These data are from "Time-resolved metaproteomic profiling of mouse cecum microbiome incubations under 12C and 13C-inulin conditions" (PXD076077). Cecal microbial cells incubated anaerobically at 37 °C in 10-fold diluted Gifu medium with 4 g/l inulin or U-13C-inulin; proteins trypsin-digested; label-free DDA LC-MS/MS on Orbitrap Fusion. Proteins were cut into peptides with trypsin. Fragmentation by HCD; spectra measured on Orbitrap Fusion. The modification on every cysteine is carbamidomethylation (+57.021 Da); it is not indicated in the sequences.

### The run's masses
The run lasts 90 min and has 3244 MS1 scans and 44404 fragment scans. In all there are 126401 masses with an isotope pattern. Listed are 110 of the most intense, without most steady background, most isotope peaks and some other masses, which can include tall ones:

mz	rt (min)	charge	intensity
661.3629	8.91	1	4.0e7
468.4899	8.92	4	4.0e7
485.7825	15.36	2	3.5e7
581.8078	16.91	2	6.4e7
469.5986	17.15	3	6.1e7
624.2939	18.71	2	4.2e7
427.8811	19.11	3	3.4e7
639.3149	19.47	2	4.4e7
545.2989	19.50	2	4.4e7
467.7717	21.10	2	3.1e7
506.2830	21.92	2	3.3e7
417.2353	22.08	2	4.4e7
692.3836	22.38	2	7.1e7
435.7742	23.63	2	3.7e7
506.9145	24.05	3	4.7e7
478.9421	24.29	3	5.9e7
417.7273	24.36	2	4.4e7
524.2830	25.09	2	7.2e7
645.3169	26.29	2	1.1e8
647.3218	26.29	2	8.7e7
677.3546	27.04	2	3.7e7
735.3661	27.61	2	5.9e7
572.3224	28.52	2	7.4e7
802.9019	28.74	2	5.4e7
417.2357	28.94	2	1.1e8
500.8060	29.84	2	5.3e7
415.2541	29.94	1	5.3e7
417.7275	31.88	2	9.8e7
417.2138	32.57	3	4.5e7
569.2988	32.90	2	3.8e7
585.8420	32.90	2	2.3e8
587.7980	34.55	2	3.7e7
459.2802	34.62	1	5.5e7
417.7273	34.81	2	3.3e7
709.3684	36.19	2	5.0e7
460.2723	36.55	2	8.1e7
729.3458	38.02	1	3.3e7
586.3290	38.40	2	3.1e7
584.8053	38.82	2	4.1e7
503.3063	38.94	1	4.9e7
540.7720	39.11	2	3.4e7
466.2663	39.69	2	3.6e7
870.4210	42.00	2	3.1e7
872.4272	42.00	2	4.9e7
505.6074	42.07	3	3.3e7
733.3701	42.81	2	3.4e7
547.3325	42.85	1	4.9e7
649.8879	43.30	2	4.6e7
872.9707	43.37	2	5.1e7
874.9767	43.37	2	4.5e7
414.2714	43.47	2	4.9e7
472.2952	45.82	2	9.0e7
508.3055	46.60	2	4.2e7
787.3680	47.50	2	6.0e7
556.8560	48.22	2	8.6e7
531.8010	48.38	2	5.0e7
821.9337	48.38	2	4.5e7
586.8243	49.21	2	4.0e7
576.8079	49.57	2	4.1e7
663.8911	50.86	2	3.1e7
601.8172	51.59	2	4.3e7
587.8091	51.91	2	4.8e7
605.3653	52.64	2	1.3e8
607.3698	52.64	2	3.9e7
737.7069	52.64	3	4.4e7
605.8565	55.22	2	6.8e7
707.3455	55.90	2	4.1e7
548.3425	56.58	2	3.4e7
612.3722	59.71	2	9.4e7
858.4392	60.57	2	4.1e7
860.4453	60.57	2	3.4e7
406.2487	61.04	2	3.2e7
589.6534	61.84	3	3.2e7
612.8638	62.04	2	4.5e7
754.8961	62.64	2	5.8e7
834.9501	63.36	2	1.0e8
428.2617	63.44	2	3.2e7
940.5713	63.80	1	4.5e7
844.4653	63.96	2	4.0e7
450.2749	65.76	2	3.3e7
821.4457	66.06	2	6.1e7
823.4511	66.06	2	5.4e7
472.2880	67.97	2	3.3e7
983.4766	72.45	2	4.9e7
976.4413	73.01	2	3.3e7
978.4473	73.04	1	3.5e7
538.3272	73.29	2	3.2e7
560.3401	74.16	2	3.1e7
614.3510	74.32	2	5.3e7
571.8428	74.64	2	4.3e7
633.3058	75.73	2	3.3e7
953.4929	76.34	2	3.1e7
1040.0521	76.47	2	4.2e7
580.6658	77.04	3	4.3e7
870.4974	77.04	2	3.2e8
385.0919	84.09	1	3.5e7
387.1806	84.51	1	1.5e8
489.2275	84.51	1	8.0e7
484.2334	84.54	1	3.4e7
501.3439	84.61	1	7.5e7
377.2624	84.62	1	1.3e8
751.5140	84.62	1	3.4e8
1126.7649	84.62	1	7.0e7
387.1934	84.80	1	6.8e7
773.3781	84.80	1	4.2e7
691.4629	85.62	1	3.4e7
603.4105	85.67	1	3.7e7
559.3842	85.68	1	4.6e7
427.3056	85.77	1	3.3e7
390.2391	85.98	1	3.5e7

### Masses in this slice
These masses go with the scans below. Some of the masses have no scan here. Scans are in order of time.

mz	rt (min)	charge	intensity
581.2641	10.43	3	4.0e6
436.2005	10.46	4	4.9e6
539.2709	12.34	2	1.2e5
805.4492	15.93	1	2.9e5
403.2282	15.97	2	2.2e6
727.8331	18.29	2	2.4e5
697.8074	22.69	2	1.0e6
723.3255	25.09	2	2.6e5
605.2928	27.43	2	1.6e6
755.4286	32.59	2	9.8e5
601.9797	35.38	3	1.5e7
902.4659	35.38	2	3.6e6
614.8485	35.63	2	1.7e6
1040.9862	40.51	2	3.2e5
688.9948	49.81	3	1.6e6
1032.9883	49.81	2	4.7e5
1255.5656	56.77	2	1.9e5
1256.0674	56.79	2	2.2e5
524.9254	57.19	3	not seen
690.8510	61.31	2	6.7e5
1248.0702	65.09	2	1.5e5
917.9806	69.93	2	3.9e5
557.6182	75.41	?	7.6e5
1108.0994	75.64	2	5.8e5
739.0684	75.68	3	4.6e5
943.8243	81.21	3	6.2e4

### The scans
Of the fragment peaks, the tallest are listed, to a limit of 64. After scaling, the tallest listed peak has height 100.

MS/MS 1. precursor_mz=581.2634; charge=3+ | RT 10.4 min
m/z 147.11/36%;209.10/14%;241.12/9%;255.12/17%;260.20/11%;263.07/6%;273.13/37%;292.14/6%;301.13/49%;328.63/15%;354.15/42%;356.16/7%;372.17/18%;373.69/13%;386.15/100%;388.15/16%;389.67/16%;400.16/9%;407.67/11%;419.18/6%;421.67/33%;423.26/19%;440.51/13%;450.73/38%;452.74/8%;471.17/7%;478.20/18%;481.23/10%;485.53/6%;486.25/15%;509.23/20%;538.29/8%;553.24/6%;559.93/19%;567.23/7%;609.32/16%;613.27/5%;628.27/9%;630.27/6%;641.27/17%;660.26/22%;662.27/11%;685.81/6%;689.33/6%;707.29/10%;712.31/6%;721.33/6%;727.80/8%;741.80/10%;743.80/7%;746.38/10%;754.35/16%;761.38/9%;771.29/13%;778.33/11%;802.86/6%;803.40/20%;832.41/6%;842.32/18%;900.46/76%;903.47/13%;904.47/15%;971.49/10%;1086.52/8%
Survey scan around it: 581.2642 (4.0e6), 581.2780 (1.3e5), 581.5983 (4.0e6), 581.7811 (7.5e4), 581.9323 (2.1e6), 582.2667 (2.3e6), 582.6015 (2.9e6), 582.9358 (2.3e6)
Annotated peaks: 147.11 y(1) +K | 260.20 y(2) +I | 423.26 y(3) +Y | 538.29 y(4) +D | 609.32 y(5) +A | 746.38 y(6) +H | 373.69 y(6)(2+) | 803.40 y(7) +G | 900.46 y(8) +P | 450.73 y(8)(2+) | 971.49 y(9) +A | 486.25 y(9)(2+) | 1086.52 y(10) +D | 685.81 y(12)(2+) +HM[Oxidation] | 721.33 y(13)(2+) +A | 802.86 y(14)(2+) +Y | 301.13 b(2) +HY | 372.17 b(3) +A | 509.23 b(4) +H | 255.12 b(4)(2+) | 328.63 b(5)(2+) +M[Oxidation] | 771.29 b(6) +D | 386.15 b(6)(2+) | 842.32 b(7) +A | 421.67 b(7)(2+) | 567.23 b(10)(2+) +PGH | 660.26 b(12)(2+) +AD | 741.80 b(13)(2+) +Y | 689.33 y(13)-64(2+) | 707.29 b(6)-64 | 778.33 b(7)-64 | 273.13 a(2) | 481.23 a(4) | 559.93 precursor-64(3+) | 209.10 internal AH | 263.07 internal M[Oxidation]D | 292.14 internal PGH | 471.17 internal AHM[Oxidation]D | 478.20 internal PGHAD | 641.27 internal PGHADY
Peptide matches:
- HYAHM[Oxidation]DAPGHADYIK, 99%

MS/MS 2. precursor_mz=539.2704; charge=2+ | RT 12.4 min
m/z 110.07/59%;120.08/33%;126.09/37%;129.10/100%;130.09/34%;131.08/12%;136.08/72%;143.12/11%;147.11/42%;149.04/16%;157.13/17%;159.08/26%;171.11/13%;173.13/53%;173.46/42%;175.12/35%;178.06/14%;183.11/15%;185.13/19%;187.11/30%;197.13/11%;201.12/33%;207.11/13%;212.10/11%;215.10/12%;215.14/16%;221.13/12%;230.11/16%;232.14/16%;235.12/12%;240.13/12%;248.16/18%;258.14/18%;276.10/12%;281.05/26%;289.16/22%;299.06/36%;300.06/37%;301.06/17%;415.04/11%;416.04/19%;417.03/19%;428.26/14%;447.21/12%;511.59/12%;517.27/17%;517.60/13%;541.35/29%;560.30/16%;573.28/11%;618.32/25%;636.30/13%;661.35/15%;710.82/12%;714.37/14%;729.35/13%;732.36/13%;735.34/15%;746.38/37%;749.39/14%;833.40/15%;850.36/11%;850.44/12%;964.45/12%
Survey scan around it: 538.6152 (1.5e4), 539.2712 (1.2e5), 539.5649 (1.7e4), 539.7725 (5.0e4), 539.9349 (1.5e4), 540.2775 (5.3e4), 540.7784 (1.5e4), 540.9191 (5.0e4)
Annotated peaks: 175.12 y(1) +R | 232.14 y(2) +G | 289.16 y(3) +G | 517.27 y(5) +LD | 618.32 y(6) +T | 746.38 y(7) +Q | 447.21 y(8)(2+) +M[Oxidation] | 964.45 y(9) +A | 185.13 b(2) +IA | 729.35 y(7)-17 | 157.13 a(2)
Peptide matches:
- IAM[Oxidation]QTLDGGR, 99%

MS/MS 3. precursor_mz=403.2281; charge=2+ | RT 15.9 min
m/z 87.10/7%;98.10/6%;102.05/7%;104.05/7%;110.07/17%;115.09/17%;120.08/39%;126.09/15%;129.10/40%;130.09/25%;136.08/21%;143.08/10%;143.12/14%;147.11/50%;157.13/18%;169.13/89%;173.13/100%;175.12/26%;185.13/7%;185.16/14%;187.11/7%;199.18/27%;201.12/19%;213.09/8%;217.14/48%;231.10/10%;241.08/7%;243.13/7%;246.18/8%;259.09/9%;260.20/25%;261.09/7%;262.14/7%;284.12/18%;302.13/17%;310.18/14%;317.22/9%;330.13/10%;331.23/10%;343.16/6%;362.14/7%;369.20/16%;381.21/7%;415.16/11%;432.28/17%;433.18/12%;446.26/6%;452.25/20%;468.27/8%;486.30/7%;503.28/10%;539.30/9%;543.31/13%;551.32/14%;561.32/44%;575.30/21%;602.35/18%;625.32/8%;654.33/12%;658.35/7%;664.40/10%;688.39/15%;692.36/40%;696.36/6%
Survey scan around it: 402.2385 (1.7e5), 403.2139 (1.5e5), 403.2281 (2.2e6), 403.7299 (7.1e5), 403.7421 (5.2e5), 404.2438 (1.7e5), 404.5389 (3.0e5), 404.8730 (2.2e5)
Annotated peaks: 147.11 y(1) +K | 260.20 y(2) +I | 331.23 y(3) +A | 432.28 y(4) +T | 561.32 y(5) +E | 692.36 y(6) +M | 129.10 y(1)-18 | 130.09 y(1)-17 | 543.31 y(5)-18 | 217.14 a(2) | 284.12 internal ETA-18 | 302.13 internal ETA | 362.14 internal MET | 433.18 internal META | 102.05 imm. E | 104.05 imm. M
Peptide matches:
- LMETAIK, 98%

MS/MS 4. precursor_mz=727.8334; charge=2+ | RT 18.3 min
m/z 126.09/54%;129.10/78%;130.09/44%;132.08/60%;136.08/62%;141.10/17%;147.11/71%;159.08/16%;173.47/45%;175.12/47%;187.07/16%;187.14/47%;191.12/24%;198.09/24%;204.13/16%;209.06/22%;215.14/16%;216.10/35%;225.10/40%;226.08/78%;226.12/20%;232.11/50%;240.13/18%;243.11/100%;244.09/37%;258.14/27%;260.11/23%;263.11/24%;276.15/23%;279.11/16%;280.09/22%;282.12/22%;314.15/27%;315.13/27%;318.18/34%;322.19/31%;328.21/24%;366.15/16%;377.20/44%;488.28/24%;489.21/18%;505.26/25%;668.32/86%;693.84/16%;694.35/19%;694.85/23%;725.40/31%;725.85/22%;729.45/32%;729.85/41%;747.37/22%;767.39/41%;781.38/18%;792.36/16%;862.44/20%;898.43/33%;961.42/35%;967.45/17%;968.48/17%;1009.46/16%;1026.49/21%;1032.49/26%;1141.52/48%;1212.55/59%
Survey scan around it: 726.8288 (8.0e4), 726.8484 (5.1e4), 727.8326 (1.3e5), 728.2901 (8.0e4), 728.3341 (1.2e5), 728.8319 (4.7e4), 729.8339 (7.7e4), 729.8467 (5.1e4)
Annotated peaks: 147.11 y(1) +K | 276.15 y(2) +E | 377.20 y(3) +T | 505.26 y(4) +Q | 668.32 y(5) +Y | 767.39 y(6) +V | 898.43 y(7) +M | 1026.49 y(8) +Q | 1141.52 y(9) +D | 1212.55 y(10) +A | 243.11 b(2) +NQ | 314.15 b(3) +A | 129.10 y(1)-18 | 130.09 y(1)-17 | 258.14 y(2)-18 | 1009.46 y(8)-17 | 225.10 b(2)-18 | 226.08 b(2)-17 | 315.13 internal QAD | 136.08 imm. Y
Peptide matches:
- NQADQMVYQTEK, 99%

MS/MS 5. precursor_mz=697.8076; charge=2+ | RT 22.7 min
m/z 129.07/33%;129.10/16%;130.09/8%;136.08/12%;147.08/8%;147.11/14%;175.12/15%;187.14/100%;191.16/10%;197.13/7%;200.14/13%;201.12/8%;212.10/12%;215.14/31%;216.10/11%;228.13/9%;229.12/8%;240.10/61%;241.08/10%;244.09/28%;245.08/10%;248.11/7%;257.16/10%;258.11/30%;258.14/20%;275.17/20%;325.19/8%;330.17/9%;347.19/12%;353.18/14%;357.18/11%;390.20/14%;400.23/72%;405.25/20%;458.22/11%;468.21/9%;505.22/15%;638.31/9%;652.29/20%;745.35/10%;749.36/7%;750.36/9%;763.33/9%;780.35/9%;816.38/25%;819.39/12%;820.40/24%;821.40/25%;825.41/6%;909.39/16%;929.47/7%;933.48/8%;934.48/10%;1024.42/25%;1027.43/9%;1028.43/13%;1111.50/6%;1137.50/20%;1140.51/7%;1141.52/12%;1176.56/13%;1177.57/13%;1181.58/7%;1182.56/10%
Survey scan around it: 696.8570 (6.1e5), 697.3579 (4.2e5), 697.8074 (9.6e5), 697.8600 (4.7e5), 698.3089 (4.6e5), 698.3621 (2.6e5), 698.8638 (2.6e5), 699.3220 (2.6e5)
Annotated peaks: 147.11 y(1) +K | 275.17 y(2) +Q | 390.20 y(3) +D | 505.22 y(4) +D | 652.29 y(5) +F | 780.35 y(6) +Q | 909.39 y(7) +E | 1024.42 y(8) +D | 1137.50 y(9) +L | 258.11 b(2) +EQ | 129.10 y(1)-18 | 130.09 y(1)-17 | 257.16 y(2)-18 | 258.14 y(2)-17 | 763.33 y(6)-17 | 240.10 b(2)-18 | 241.08 b(2)-17 | 353.18 b(3)-18 | 468.21 b(4)-18 | 357.18 internal QLD
Peptide matches:
- EQLDEQFDDQK, 99%

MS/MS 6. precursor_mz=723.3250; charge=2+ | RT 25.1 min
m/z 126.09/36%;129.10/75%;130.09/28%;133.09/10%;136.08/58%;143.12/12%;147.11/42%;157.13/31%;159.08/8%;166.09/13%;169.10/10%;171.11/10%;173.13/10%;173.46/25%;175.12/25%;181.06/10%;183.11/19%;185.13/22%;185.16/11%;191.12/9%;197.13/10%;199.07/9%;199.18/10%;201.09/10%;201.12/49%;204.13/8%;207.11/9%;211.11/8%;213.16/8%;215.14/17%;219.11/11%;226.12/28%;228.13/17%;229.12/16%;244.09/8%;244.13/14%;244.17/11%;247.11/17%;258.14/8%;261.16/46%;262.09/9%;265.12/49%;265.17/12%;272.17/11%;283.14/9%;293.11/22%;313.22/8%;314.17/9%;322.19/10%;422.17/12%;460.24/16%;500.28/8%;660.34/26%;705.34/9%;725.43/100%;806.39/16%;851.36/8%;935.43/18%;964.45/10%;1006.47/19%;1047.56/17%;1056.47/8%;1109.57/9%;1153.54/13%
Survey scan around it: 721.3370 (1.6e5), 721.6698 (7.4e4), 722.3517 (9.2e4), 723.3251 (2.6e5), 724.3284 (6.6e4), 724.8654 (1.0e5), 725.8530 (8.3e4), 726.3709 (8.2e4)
Annotated peaks: 147.11 y(1) +K | 261.16 y(2) +N | 705.34 y(6) | 806.39 y(7) +T | 935.43 y(8) +E | 1006.47 y(9) +A | 1153.54 y(10) +F | 293.11 b(2) +EY | 129.10 y(1)-18 | 130.09 y(1)-17 | 244.13 y(2)-17 | 422.17 b(3)-18 | 265.12 a(2) | 136.08 imm. Y
Peptide matches:
- EYFAETDETVNK, 99%

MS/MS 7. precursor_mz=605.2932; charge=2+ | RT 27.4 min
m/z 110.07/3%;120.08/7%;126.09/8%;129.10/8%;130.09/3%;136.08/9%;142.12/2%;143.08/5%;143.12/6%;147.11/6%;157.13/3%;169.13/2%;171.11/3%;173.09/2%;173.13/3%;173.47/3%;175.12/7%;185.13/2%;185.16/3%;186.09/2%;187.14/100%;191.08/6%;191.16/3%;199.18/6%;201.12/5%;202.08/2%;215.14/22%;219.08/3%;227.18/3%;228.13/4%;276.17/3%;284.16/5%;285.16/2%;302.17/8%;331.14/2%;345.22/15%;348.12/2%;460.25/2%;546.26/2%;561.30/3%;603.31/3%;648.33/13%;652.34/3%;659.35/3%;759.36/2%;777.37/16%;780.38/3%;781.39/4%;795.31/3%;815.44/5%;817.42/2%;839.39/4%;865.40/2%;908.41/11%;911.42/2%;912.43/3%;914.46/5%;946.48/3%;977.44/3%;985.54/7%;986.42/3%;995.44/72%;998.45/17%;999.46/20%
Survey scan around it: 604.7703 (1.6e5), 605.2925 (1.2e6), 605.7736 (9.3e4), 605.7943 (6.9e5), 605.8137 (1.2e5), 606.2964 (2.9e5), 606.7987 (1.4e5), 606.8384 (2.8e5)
Annotated peaks: 175.12 y(1) +R | 345.22 y(3) +GL | 460.25 y(4) +D | 561.30 y(5) +T | 648.33 y(6) +S | 777.37 y(7) +E | 908.41 y(8) +M | 995.44 y(9) +S | 215.14 b(2) +TI | 302.17 b(3) +S | 759.36 y(7)-18 | 977.44 y(9)-18 | 284.16 b(3)-18 | 187.14 a(2) | 143.12 internal GL-28 | 171.11 internal GL | 173.13 internal IS-28 | 191.08 internal SM-28 | 201.12 internal IS | 219.08 internal SM | 348.12 internal SME
Peptide matches:
- TISMESTDGLR, 99%

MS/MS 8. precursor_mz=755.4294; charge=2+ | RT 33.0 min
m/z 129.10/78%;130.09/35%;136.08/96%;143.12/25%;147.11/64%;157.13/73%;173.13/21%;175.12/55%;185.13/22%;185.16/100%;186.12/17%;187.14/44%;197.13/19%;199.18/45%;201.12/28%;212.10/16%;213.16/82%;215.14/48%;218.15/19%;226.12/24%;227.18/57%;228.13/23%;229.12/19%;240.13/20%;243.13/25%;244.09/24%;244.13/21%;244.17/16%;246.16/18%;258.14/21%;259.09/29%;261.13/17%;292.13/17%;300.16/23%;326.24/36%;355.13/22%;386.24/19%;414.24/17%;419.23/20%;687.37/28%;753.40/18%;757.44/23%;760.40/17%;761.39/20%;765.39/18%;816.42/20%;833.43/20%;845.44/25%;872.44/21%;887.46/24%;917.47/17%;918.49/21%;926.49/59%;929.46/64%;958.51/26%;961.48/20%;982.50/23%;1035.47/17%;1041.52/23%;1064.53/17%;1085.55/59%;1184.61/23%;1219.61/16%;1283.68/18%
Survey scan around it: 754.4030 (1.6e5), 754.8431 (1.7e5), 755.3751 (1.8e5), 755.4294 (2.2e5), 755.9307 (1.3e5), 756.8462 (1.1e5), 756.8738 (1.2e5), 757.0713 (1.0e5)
Annotated peaks: 175.12 y(1) +R | 872.44 y(9) | 929.46 y(10) +G | 1085.55 y(12) +GV | 1184.61 y(13) +V | 1283.68 y(14) +V | 227.18 b(2) +II | 326.24 b(3) +V | 199.18 a(2)
Peptide matches:
- IIVVGVGGAGNNAVNR, 90%

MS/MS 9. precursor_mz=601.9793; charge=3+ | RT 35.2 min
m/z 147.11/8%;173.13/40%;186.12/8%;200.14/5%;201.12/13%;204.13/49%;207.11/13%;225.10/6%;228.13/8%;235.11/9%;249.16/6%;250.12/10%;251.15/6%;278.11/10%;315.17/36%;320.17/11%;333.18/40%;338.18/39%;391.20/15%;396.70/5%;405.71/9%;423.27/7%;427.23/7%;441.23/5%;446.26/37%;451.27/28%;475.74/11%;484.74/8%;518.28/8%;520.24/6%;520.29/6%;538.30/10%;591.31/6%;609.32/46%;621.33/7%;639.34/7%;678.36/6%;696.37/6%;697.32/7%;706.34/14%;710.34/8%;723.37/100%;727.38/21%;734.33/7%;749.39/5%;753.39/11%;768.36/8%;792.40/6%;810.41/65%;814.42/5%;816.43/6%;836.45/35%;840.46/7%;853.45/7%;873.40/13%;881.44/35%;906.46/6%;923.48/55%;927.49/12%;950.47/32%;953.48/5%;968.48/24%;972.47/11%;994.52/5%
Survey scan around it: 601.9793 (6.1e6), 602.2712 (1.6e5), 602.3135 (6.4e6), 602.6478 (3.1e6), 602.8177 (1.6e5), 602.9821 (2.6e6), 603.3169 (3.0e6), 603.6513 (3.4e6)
Annotated peaks: 147.11 y(1) +K | 204.13 y(2) +G | 333.18 y(3) +E | 446.26 y(4) +L | 609.32 y(5) +Y | 723.37 y(6) +N | 836.45 y(7) +L | 923.48 y(8) +S | 994.52 y(9) +A | 201.12 b(2) +IS | 338.18 b(3) +H | 451.27 b(4) +I | 538.30 b(5) +S | 639.34 b(6) +T | 696.37 b(7) +G | 753.39 b(8) +G | 810.41 b(9) +G | 405.71 b(9)(2+) | 881.44 b(10) +A | 441.23 b(10)(2+) | 968.48 b(11) +S | 484.74 b(11)(2+) | 186.12 y(2)-18 | 315.17 y(3)-18 | 591.31 y(5)-18 | 706.34 y(6)-17 | 906.46 y(8)-17 | 520.29 b(5)-18 | 621.33 b(6)-18 | 678.36 b(7)-18 | 792.40 b(9)-18 | 396.70 b(9)-18(2+) | 950.47 b(11)-18 | 475.74 b(11)-18(2+) | 727.38 b(15)-18(2+) | 173.13 a(2) | 423.27 a(4) | 853.45 a(10) | 200.14 internal LN-28 | 225.10 internal SH | 228.13 internal LN | 250.12 internal NY-28 | 251.15 internal HI | 278.11 internal NY | 391.20 internal LNY | 520.24 internal NYLE
Peptide matches:
- ISHISTGGGASLNYLEGK, 99%

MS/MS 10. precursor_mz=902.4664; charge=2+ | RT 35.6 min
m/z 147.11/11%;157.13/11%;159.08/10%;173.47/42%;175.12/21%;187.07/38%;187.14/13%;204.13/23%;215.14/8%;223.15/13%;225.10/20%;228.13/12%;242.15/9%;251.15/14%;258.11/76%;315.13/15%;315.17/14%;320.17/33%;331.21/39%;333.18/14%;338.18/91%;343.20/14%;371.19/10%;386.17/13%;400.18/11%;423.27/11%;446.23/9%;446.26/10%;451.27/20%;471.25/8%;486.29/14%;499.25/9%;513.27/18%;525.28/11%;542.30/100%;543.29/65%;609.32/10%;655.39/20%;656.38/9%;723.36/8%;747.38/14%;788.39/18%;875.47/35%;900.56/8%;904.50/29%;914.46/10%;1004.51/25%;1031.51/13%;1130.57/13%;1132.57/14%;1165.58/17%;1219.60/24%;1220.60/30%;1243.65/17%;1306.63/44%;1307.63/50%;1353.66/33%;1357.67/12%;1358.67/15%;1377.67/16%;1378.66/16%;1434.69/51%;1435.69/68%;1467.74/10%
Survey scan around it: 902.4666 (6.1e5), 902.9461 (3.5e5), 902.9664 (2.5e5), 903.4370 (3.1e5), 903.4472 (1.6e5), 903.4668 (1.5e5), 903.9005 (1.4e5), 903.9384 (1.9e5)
Same neutral mass as scan 9, at another charge and at about the same time. Shared peaks include scan 9's b(3), b(4), y(1), y(2), y(3), y(4), y(5) and y(6).
Annotated peaks: 147.11 y(1) +K | 204.13 y(2) +G | 333.18 y(3) +E | 446.26 y(4) +L | 609.32 y(5) +Y | 723.36 y(6) +N | 1165.58 y(12) | 1353.66 y(14) +ST | 338.18 b(3) +ISH | 451.27 b(4) +I | 1358.67 b(14) | 315.17 y(3)-18 | 320.17 b(3)-18 | 423.27 a(4)
Peptide matches:
- ISHISTGGGASLNYLEGK, 99%

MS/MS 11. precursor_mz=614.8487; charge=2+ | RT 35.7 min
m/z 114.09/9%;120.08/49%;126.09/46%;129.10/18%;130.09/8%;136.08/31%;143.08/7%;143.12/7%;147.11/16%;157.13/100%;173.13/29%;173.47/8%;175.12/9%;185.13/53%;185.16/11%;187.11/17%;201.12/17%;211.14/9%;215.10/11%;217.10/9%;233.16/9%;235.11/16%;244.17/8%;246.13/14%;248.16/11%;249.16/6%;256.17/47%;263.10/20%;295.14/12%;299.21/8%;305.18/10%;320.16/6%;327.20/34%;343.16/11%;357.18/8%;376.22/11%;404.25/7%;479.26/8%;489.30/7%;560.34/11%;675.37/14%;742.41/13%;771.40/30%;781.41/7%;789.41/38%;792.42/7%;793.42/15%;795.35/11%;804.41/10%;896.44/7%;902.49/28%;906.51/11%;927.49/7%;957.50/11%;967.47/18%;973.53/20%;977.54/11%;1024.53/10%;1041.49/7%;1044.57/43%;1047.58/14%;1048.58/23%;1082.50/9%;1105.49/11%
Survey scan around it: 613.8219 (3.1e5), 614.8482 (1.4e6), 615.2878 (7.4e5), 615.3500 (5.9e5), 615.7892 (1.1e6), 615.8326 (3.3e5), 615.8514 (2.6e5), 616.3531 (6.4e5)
Annotated peaks: 147.11 y(1) +K | 248.16 y(2) +T | 376.22 y(3) +Q | 489.30 y(4) +L | 560.34 y(5) +A | 675.37 y(6) +D | 789.41 y(7) +N | 902.49 y(8) +I | 973.53 y(9) +A | 1044.57 y(10) +A | 185.13 b(2) +AI | 256.17 b(3) +A | 327.20 b(4) +A | 129.10 y(1)-18 | 130.09 y(1)-17 | 771.40 y(7)-18 | 157.13 a(2) | 299.21 a(4) | 143.08 internal AA | 343.16 internal IND
Peptide matches:
- AIAAINDALQTK, 99%

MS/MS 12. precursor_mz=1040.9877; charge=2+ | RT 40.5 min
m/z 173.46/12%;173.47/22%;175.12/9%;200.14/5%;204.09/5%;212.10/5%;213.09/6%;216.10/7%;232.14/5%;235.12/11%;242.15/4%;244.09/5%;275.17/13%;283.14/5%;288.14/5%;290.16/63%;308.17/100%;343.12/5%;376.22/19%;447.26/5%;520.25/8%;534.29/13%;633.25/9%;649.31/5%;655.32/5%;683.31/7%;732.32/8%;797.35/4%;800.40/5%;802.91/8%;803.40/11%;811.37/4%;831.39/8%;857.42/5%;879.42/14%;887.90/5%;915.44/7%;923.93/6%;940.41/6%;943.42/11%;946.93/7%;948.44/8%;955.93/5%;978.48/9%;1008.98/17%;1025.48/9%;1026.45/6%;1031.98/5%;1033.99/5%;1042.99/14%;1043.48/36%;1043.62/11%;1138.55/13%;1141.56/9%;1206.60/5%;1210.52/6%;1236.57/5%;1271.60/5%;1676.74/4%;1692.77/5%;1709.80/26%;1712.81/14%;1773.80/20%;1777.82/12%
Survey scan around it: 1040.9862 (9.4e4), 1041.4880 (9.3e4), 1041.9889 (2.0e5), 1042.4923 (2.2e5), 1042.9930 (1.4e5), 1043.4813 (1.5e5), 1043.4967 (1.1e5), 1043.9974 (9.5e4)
Annotated peaks: 275.17 y(3) +GAK | 376.22 y(4) +T | 447.26 y(5) +A | 534.29 y(6) +S | 649.31 y(7) +D | 943.42 y(9) +FM[Oxidation] | 1141.56 y(11) +VV | 1676.74 y(15) | 1773.80 y(16) +P | 955.93 y(17)(2+) +H | 308.17 b(3) +GIH | 520.25 b(5) +PD | 683.31 b(6) +Y | 811.37 b(7) +Q | 940.41 b(8) +E | 1138.55 b(10) +VV | 200.14 y(2)-18 | 879.42 y(9)-64 | 978.48 y(10)-64 | 1206.60 y(12)-64 | 1709.80 y(16)-64 | 923.93 y(17)-64(2+) | 946.93 y(17)-18(2+) | 290.16 b(3)-18 | 655.32 a(6) | 1008.98 precursor-64(2+) | 1031.98 precursor-18(2+) | 213.09 internal PD | 235.12 internal HP | 633.25 internal PDYQE | 732.32 internal PDYQEV
Peptide matches:
- GIHPDYQEVVFM[Oxidation]DSATGAK, 99%

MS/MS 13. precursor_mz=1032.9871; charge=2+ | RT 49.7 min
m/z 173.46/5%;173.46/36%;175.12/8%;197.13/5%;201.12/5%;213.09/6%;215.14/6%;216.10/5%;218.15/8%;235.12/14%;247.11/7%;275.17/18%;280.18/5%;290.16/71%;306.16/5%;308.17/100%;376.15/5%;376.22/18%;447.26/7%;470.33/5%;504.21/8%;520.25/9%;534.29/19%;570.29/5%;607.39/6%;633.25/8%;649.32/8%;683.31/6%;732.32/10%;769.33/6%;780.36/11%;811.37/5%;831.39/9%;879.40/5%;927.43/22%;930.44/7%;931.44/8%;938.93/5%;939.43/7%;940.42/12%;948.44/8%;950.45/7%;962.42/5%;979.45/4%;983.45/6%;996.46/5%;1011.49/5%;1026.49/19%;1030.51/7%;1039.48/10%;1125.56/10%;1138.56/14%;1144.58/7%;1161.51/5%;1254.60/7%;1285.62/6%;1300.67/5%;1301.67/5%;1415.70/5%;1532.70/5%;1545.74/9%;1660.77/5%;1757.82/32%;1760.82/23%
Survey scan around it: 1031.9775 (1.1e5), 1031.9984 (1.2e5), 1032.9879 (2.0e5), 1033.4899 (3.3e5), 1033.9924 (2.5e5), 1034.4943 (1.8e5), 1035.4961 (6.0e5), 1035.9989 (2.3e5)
Compared with scan 12, this peptide measures about 16.00 Da lighter. Recurring here: that scan's b(7), b(8), b(10), y(3), y(4), y(5), y(6) and y(7). Moved by the same mass: scan 12's y(9) to 927.43, y(11) to 1125.56, y(15) to 1660.77, y(16) to 1757.82.
Annotated peaks: 218.15 y(2) +AK | 275.17 y(3) +G | 376.22 y(4) +T | 447.26 y(5) +A | 534.29 y(6) +S | 649.32 y(7) +D | 780.36 y(8) +M | 927.43 y(9) +F | 1026.49 y(10) +V | 1125.56 y(11) +V | 1254.60 y(12) +E | 1545.74 y(14) +YQ | 1660.77 y(15) +D | 1757.82 y(16) +P | 879.40 y(16)(2+) | 308.17 b(3) +GIH | 520.25 b(5) +PD | 683.31 b(6) +Y | 811.37 b(7) +Q | 940.42 b(8) +E | 1039.48 b(9) +V | 1138.56 b(10) +V | 1285.62 b(11) +F | 201.12 y(2)-17 | 938.93 y(17)-18(2+) | 939.43 y(17)-17(2+) | 290.16 b(3)-18 | 280.18 a(3) | 1011.49 a(9) | 213.09 internal PD | 235.12 internal HP | 376.15 internal PDY | 504.21 internal PDYQ | 633.25 internal PDYQE | 732.32 internal PDYQEV
Peptide matches:
- GIHPDYQEVVFMDSATGAK, 99%

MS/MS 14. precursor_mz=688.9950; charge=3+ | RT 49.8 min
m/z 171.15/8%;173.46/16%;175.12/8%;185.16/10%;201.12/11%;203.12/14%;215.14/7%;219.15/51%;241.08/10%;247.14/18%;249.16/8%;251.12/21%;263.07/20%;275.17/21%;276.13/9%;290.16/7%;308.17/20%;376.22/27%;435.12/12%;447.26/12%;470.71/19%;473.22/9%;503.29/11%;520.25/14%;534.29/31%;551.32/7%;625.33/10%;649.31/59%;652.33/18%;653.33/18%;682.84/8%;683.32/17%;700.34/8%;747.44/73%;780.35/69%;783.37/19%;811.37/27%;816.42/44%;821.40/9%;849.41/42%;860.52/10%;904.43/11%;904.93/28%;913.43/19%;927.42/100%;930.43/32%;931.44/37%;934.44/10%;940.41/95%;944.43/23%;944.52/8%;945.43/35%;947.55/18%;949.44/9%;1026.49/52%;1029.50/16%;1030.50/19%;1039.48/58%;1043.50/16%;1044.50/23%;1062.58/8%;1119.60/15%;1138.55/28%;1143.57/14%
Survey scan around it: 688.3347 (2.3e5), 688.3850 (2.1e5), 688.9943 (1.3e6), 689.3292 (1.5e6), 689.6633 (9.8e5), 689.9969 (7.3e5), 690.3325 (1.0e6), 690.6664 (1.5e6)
Same neutral mass as scan 13, at another charge and at about the same time. The peaks in common include that scan's y(3), y(4), y(5), y(6), y(7), y(8), y(9) and y(10).
Annotated peaks: 275.17 y(3) +GAK | 376.22 y(4) +T | 447.26 y(5) +A | 534.29 y(6) +S | 649.31 y(7) +D | 780.35 y(8) +M | 927.42 y(9) +F | 1026.49 y(10) +V | 308.17 b(3) +GIH | 203.12 b(4)(2+) +P | 520.25 b(5) +D | 683.32 b(6) +Y | 811.37 b(7) +Q | 940.41 b(8) +E | 470.71 b(8)(2+) | 1039.48 b(9) +V | 1138.55 b(10) +V | 201.12 y(2)-17 | 290.16 b(3)-18 | 219.15 internal VF-28 | 247.14 internal VF
Peptide matches:
- GIHPDYQEVVFMDSATGAK, 99%

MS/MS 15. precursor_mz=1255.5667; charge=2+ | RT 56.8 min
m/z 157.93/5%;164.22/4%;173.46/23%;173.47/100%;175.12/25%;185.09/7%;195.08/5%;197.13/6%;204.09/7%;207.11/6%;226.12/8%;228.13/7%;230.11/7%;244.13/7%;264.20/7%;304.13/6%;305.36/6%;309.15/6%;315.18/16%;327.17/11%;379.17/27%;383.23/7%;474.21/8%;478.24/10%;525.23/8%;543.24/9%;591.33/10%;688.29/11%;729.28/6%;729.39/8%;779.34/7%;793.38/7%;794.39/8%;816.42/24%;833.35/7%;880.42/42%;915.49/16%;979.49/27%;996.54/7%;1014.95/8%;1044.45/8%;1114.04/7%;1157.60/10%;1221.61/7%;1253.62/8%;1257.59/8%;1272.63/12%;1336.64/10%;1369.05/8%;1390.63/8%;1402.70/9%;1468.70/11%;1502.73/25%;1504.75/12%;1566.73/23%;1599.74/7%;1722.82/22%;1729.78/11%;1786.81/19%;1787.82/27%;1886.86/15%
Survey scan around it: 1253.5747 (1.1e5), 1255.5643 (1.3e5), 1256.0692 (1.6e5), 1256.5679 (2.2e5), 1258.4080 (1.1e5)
Annotated peaks: 175.12 y(1) +R | 379.17 y(3) +GM[Oxidation] | 478.24 y(4) +V | 591.33 y(5) +I | 793.38 y(7) +SD | 880.42 y(8) +S | 979.49 y(9) +V | 1221.61 y(11) +EI | 1336.64 y(12) +D | 230.11 b(3) +ASA | 315.18 y(3)-64 | 729.39 y(7)-64 | 816.42 y(8)-64 | 915.49 y(9)-64 | 1272.63 y(12)-64 | 304.13 internal VGM[Oxidation] | 794.39 y(7) isotope
Peptide matches:
- ASATESYGYNEDEIVSSDIVGM[Oxidation]R selected as M+1, 85%

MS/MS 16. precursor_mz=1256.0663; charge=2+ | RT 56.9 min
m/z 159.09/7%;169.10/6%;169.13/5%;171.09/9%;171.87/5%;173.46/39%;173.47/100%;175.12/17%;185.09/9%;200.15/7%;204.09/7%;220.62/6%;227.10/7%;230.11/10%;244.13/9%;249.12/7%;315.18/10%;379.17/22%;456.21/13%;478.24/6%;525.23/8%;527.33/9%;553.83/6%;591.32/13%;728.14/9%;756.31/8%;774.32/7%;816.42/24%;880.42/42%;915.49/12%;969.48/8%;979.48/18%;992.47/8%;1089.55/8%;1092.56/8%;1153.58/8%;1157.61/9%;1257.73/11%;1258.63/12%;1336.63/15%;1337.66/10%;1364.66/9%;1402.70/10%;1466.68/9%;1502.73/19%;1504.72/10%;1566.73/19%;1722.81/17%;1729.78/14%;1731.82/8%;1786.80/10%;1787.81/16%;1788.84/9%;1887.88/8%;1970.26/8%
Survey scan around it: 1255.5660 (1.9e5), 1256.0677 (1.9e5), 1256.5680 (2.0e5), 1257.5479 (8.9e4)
Annotated peaks: 175.12 y(1) +R | 379.17 y(3) +GM[Oxidation] | 478.24 y(4) +V | 591.32 y(5) +I | 880.42 y(8) +SSD | 979.48 y(9) +V | 1092.56 y(10) +I | 1336.63 y(12) +DE | 230.11 b(3) +ASA | 315.18 y(3)-64 | 527.33 y(5)-64 | 816.42 y(8)-64 | 915.49 y(9)-64 | 1157.61 y(11)-64
Peptide matches:
- ASATESYGYNEDEIVSSDIVGM[Oxidation]R selected as M+2, 90%

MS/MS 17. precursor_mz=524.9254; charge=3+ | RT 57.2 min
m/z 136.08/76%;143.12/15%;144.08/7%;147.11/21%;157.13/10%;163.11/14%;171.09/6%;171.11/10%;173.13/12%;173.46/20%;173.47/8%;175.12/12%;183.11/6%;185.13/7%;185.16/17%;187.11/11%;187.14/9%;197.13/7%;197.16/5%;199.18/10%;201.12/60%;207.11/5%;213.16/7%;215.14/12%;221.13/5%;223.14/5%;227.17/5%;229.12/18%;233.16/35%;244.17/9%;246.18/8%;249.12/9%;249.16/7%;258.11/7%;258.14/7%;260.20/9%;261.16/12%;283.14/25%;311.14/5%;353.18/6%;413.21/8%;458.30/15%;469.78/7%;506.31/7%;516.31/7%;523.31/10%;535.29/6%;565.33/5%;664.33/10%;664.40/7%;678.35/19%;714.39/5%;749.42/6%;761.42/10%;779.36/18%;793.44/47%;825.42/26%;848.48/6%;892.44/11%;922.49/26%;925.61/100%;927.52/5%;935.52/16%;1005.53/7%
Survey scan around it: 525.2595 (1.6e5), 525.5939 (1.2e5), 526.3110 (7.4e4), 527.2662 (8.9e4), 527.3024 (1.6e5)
Annotated peaks: 147.11 y(1) +K | 535.29 y(4) +MKE | 664.33 y(5) +E | 779.36 y(6) +D | 892.44 y(7) +I | 1005.53 y(8) +L | 311.14 b(2) +YF | 258.14 y(2)-18 | 283.14 a(2) | 136.08 imm. Y
Peptide matches:
- YFEQLIDEMKEK, 99%

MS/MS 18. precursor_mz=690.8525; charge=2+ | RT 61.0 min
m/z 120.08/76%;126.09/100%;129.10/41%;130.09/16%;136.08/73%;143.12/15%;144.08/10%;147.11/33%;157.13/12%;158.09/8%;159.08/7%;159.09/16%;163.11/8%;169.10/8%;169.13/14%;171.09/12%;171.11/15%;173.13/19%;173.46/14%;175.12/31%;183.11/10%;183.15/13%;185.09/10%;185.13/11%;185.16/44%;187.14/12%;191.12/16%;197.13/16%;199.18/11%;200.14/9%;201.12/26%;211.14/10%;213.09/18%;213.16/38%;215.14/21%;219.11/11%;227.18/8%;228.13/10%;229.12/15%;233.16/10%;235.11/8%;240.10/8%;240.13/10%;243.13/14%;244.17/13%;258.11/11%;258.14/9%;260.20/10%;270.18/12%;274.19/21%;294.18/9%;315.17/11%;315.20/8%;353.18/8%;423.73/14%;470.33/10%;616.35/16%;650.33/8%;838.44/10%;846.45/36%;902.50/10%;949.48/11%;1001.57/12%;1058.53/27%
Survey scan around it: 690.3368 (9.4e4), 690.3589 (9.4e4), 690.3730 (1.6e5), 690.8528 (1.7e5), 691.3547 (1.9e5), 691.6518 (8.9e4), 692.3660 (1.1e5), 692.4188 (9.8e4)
Annotated peaks: 147.11 y(1) +K | 616.35 y(5) | 949.48 y(8) +DAF | 219.11 b(2) +AF | 129.10 y(1)-18 | 130.09 y(1)-17 | 191.12 a(2) | 120.08 imm. F
Peptide matches:
- AFGGVDAFPLCVK, 60%

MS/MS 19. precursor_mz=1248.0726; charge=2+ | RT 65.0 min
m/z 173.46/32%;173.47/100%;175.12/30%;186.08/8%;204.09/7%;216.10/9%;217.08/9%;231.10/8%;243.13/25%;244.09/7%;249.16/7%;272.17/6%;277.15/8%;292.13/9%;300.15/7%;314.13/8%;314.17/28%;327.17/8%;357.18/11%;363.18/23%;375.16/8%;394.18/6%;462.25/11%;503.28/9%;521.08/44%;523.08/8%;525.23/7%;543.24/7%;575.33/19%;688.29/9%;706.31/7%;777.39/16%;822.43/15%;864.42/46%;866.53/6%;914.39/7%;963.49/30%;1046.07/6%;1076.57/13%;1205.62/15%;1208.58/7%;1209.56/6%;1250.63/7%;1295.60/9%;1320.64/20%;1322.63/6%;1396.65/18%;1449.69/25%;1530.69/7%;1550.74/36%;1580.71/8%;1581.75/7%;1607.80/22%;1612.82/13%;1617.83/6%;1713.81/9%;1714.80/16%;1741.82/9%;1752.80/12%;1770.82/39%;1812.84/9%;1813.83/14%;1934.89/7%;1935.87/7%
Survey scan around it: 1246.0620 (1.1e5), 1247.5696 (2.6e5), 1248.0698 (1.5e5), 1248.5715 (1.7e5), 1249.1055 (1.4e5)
Annotated peaks: 175.12 y(1) +R | 363.18 y(3) +GM | 462.25 y(4) +V | 575.33 y(5) +I | 777.39 y(7) +SD | 864.42 y(8) +S | 963.49 y(9) +V | 1076.57 y(10) +I | 1205.62 y(11) +E | 1320.64 y(12) +D | 1449.69 y(13) +E
Peptide matches:
- ASATESYGYNEDEIVSSDIVGMR selected as M+2, 85%

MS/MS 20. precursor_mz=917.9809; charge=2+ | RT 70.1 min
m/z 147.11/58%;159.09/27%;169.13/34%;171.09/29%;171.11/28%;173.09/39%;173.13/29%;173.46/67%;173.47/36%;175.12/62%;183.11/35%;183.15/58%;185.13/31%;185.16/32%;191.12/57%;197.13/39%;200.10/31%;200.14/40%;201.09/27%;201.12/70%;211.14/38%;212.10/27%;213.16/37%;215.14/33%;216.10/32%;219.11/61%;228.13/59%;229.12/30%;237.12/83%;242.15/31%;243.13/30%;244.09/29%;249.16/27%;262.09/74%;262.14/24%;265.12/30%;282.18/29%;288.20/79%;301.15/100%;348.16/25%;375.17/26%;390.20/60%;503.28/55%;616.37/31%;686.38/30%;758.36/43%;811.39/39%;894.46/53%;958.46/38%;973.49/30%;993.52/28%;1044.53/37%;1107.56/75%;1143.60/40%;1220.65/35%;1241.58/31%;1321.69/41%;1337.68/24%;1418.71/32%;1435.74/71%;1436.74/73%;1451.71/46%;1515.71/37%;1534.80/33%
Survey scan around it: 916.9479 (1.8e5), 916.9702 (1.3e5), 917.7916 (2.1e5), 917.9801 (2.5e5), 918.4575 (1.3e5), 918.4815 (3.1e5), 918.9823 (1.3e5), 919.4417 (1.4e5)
Annotated peaks: 147.11 y(1) +K | 262.14 y(2) +D | 390.20 y(4) +GA | 503.28 y(5) +L | 616.37 y(6) +I | 894.46 y(8) +YD | 993.52 y(9) +V | 1107.56 y(10) +N | 1220.65 y(11) +L | 1321.69 y(12) +T | 1435.74 y(13) +N | 1534.80 y(14) +V | 173.09 b(2) +TA | 301.15 b(3) +Q | 1418.71 y(13)-17 | 242.15 internal LGA | 244.09 internal GAD | 1436.74 y(13) isotope
Peptide matches:
- TAQVNTLNVYDILGADK, 99%

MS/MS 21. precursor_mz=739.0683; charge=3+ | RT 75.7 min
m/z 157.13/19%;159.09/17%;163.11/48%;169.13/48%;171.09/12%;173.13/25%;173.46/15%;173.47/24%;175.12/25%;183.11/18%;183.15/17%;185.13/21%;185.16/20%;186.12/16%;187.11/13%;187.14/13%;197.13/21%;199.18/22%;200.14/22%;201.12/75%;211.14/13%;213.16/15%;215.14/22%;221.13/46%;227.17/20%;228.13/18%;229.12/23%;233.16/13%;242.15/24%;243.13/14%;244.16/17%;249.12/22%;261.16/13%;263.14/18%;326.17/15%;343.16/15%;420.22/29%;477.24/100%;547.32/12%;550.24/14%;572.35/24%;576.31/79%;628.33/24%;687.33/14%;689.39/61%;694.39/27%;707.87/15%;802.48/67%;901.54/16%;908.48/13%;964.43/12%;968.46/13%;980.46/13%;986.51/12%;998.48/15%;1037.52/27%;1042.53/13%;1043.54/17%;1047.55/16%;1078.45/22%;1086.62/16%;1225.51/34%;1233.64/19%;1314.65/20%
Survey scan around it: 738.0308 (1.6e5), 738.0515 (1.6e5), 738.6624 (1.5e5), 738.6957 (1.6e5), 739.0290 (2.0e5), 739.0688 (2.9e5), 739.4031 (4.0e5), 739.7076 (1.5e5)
Annotated peaks: 175.12 y(1) +R | 420.22 y(4) +GST | 477.24 y(5) +G | 576.31 y(6) +V | 689.39 y(7) +L | 802.48 y(8) +L | 901.54 y(9) +V | 1086.62 y(11) +GQ | 185.13 b(2) +AL | 628.33 b(7) | 1314.65 b(14) | 998.48 b(11)-18 | 157.13 a(2) | 244.16 a(3) | 242.15 internal AGI
Peptide matches:
- ALSDAGITASELGQVLLVGGSTR, 90%

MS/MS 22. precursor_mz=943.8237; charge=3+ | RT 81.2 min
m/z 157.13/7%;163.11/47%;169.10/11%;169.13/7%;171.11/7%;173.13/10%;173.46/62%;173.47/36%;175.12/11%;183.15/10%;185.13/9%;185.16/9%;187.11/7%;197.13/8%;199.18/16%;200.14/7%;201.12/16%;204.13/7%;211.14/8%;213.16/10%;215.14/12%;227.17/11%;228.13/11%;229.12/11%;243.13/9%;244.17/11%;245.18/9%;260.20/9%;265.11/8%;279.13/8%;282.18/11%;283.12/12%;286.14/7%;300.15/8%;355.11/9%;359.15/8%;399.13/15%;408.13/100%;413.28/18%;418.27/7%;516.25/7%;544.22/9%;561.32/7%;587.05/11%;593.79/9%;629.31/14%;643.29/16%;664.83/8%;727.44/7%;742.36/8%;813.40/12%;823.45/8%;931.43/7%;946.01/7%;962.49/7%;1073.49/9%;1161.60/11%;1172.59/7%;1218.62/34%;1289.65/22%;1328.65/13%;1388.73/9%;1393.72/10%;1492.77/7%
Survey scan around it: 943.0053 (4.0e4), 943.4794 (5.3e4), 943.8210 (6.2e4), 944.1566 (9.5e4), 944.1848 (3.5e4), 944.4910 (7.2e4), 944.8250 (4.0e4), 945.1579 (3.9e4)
Annotated peaks: 418.27 y(4) | 1161.60 y(11) | 1218.62 y(12) +G | 1289.65 y(13) +A | 1388.73 y(14) +V | 227.17 b(2) +LI | 516.25 b(4) +CE | 1073.49 b(10) | 1328.65 b(13) +IAA | 200.14 y(2)-18 | 201.12 y(2)-17 | 199.18 a(2)
Peptide matches:
- LICEIASNGDIAALVAGGEESLVESIAK, 90%

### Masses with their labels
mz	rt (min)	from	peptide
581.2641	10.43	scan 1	HYAHM[Oxidation]DAPGHADYIK
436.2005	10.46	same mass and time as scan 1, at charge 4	HYAHM[Oxidation]DAPGHADYIK
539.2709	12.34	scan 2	IAM[Oxidation]QTLDGGR
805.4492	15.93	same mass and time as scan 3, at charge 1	LMETAIK
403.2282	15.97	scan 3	LMETAIK
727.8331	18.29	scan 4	NQADQMVYQTEK
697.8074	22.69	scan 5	EQLDEQFDDQK
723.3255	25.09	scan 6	EYFAETDETVNK
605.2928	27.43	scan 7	TISMESTDGLR
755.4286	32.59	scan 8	IIVVGVGGAGNNAVNR
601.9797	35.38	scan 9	ISHISTGGGASLNYLEGK
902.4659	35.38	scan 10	ISHISTGGGASLNYLEGK
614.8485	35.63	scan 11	AIAAINDALQTK
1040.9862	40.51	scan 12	GIHPDYQEVVFM[Oxidation]DSATGAK
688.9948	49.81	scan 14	GIHPDYQEVVFMDSATGAK
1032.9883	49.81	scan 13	GIHPDYQEVVFMDSATGAK
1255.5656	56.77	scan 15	ASATESYGYNEDEIVSSDIVGM[Oxidation]R selected as M+1
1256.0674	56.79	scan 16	ASATESYGYNEDEIVSSDIVGM[Oxidation]R selected as M+2
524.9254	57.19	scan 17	YFEQLIDEMKEK
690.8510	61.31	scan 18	AFGGVDAFPLCVK (uncertain)
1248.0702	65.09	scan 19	ASATESYGYNEDEIVSSDIVGMR selected as M+2
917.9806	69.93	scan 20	TAQVNTLNVYDILGADK
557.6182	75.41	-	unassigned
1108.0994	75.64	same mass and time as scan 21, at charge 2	ALSDAGITASELGQVLLVGGSTR
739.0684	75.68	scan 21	ALSDAGITASELGQVLLVGGSTR
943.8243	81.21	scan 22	LICEIASNGDIAALVAGGEESLVESIAK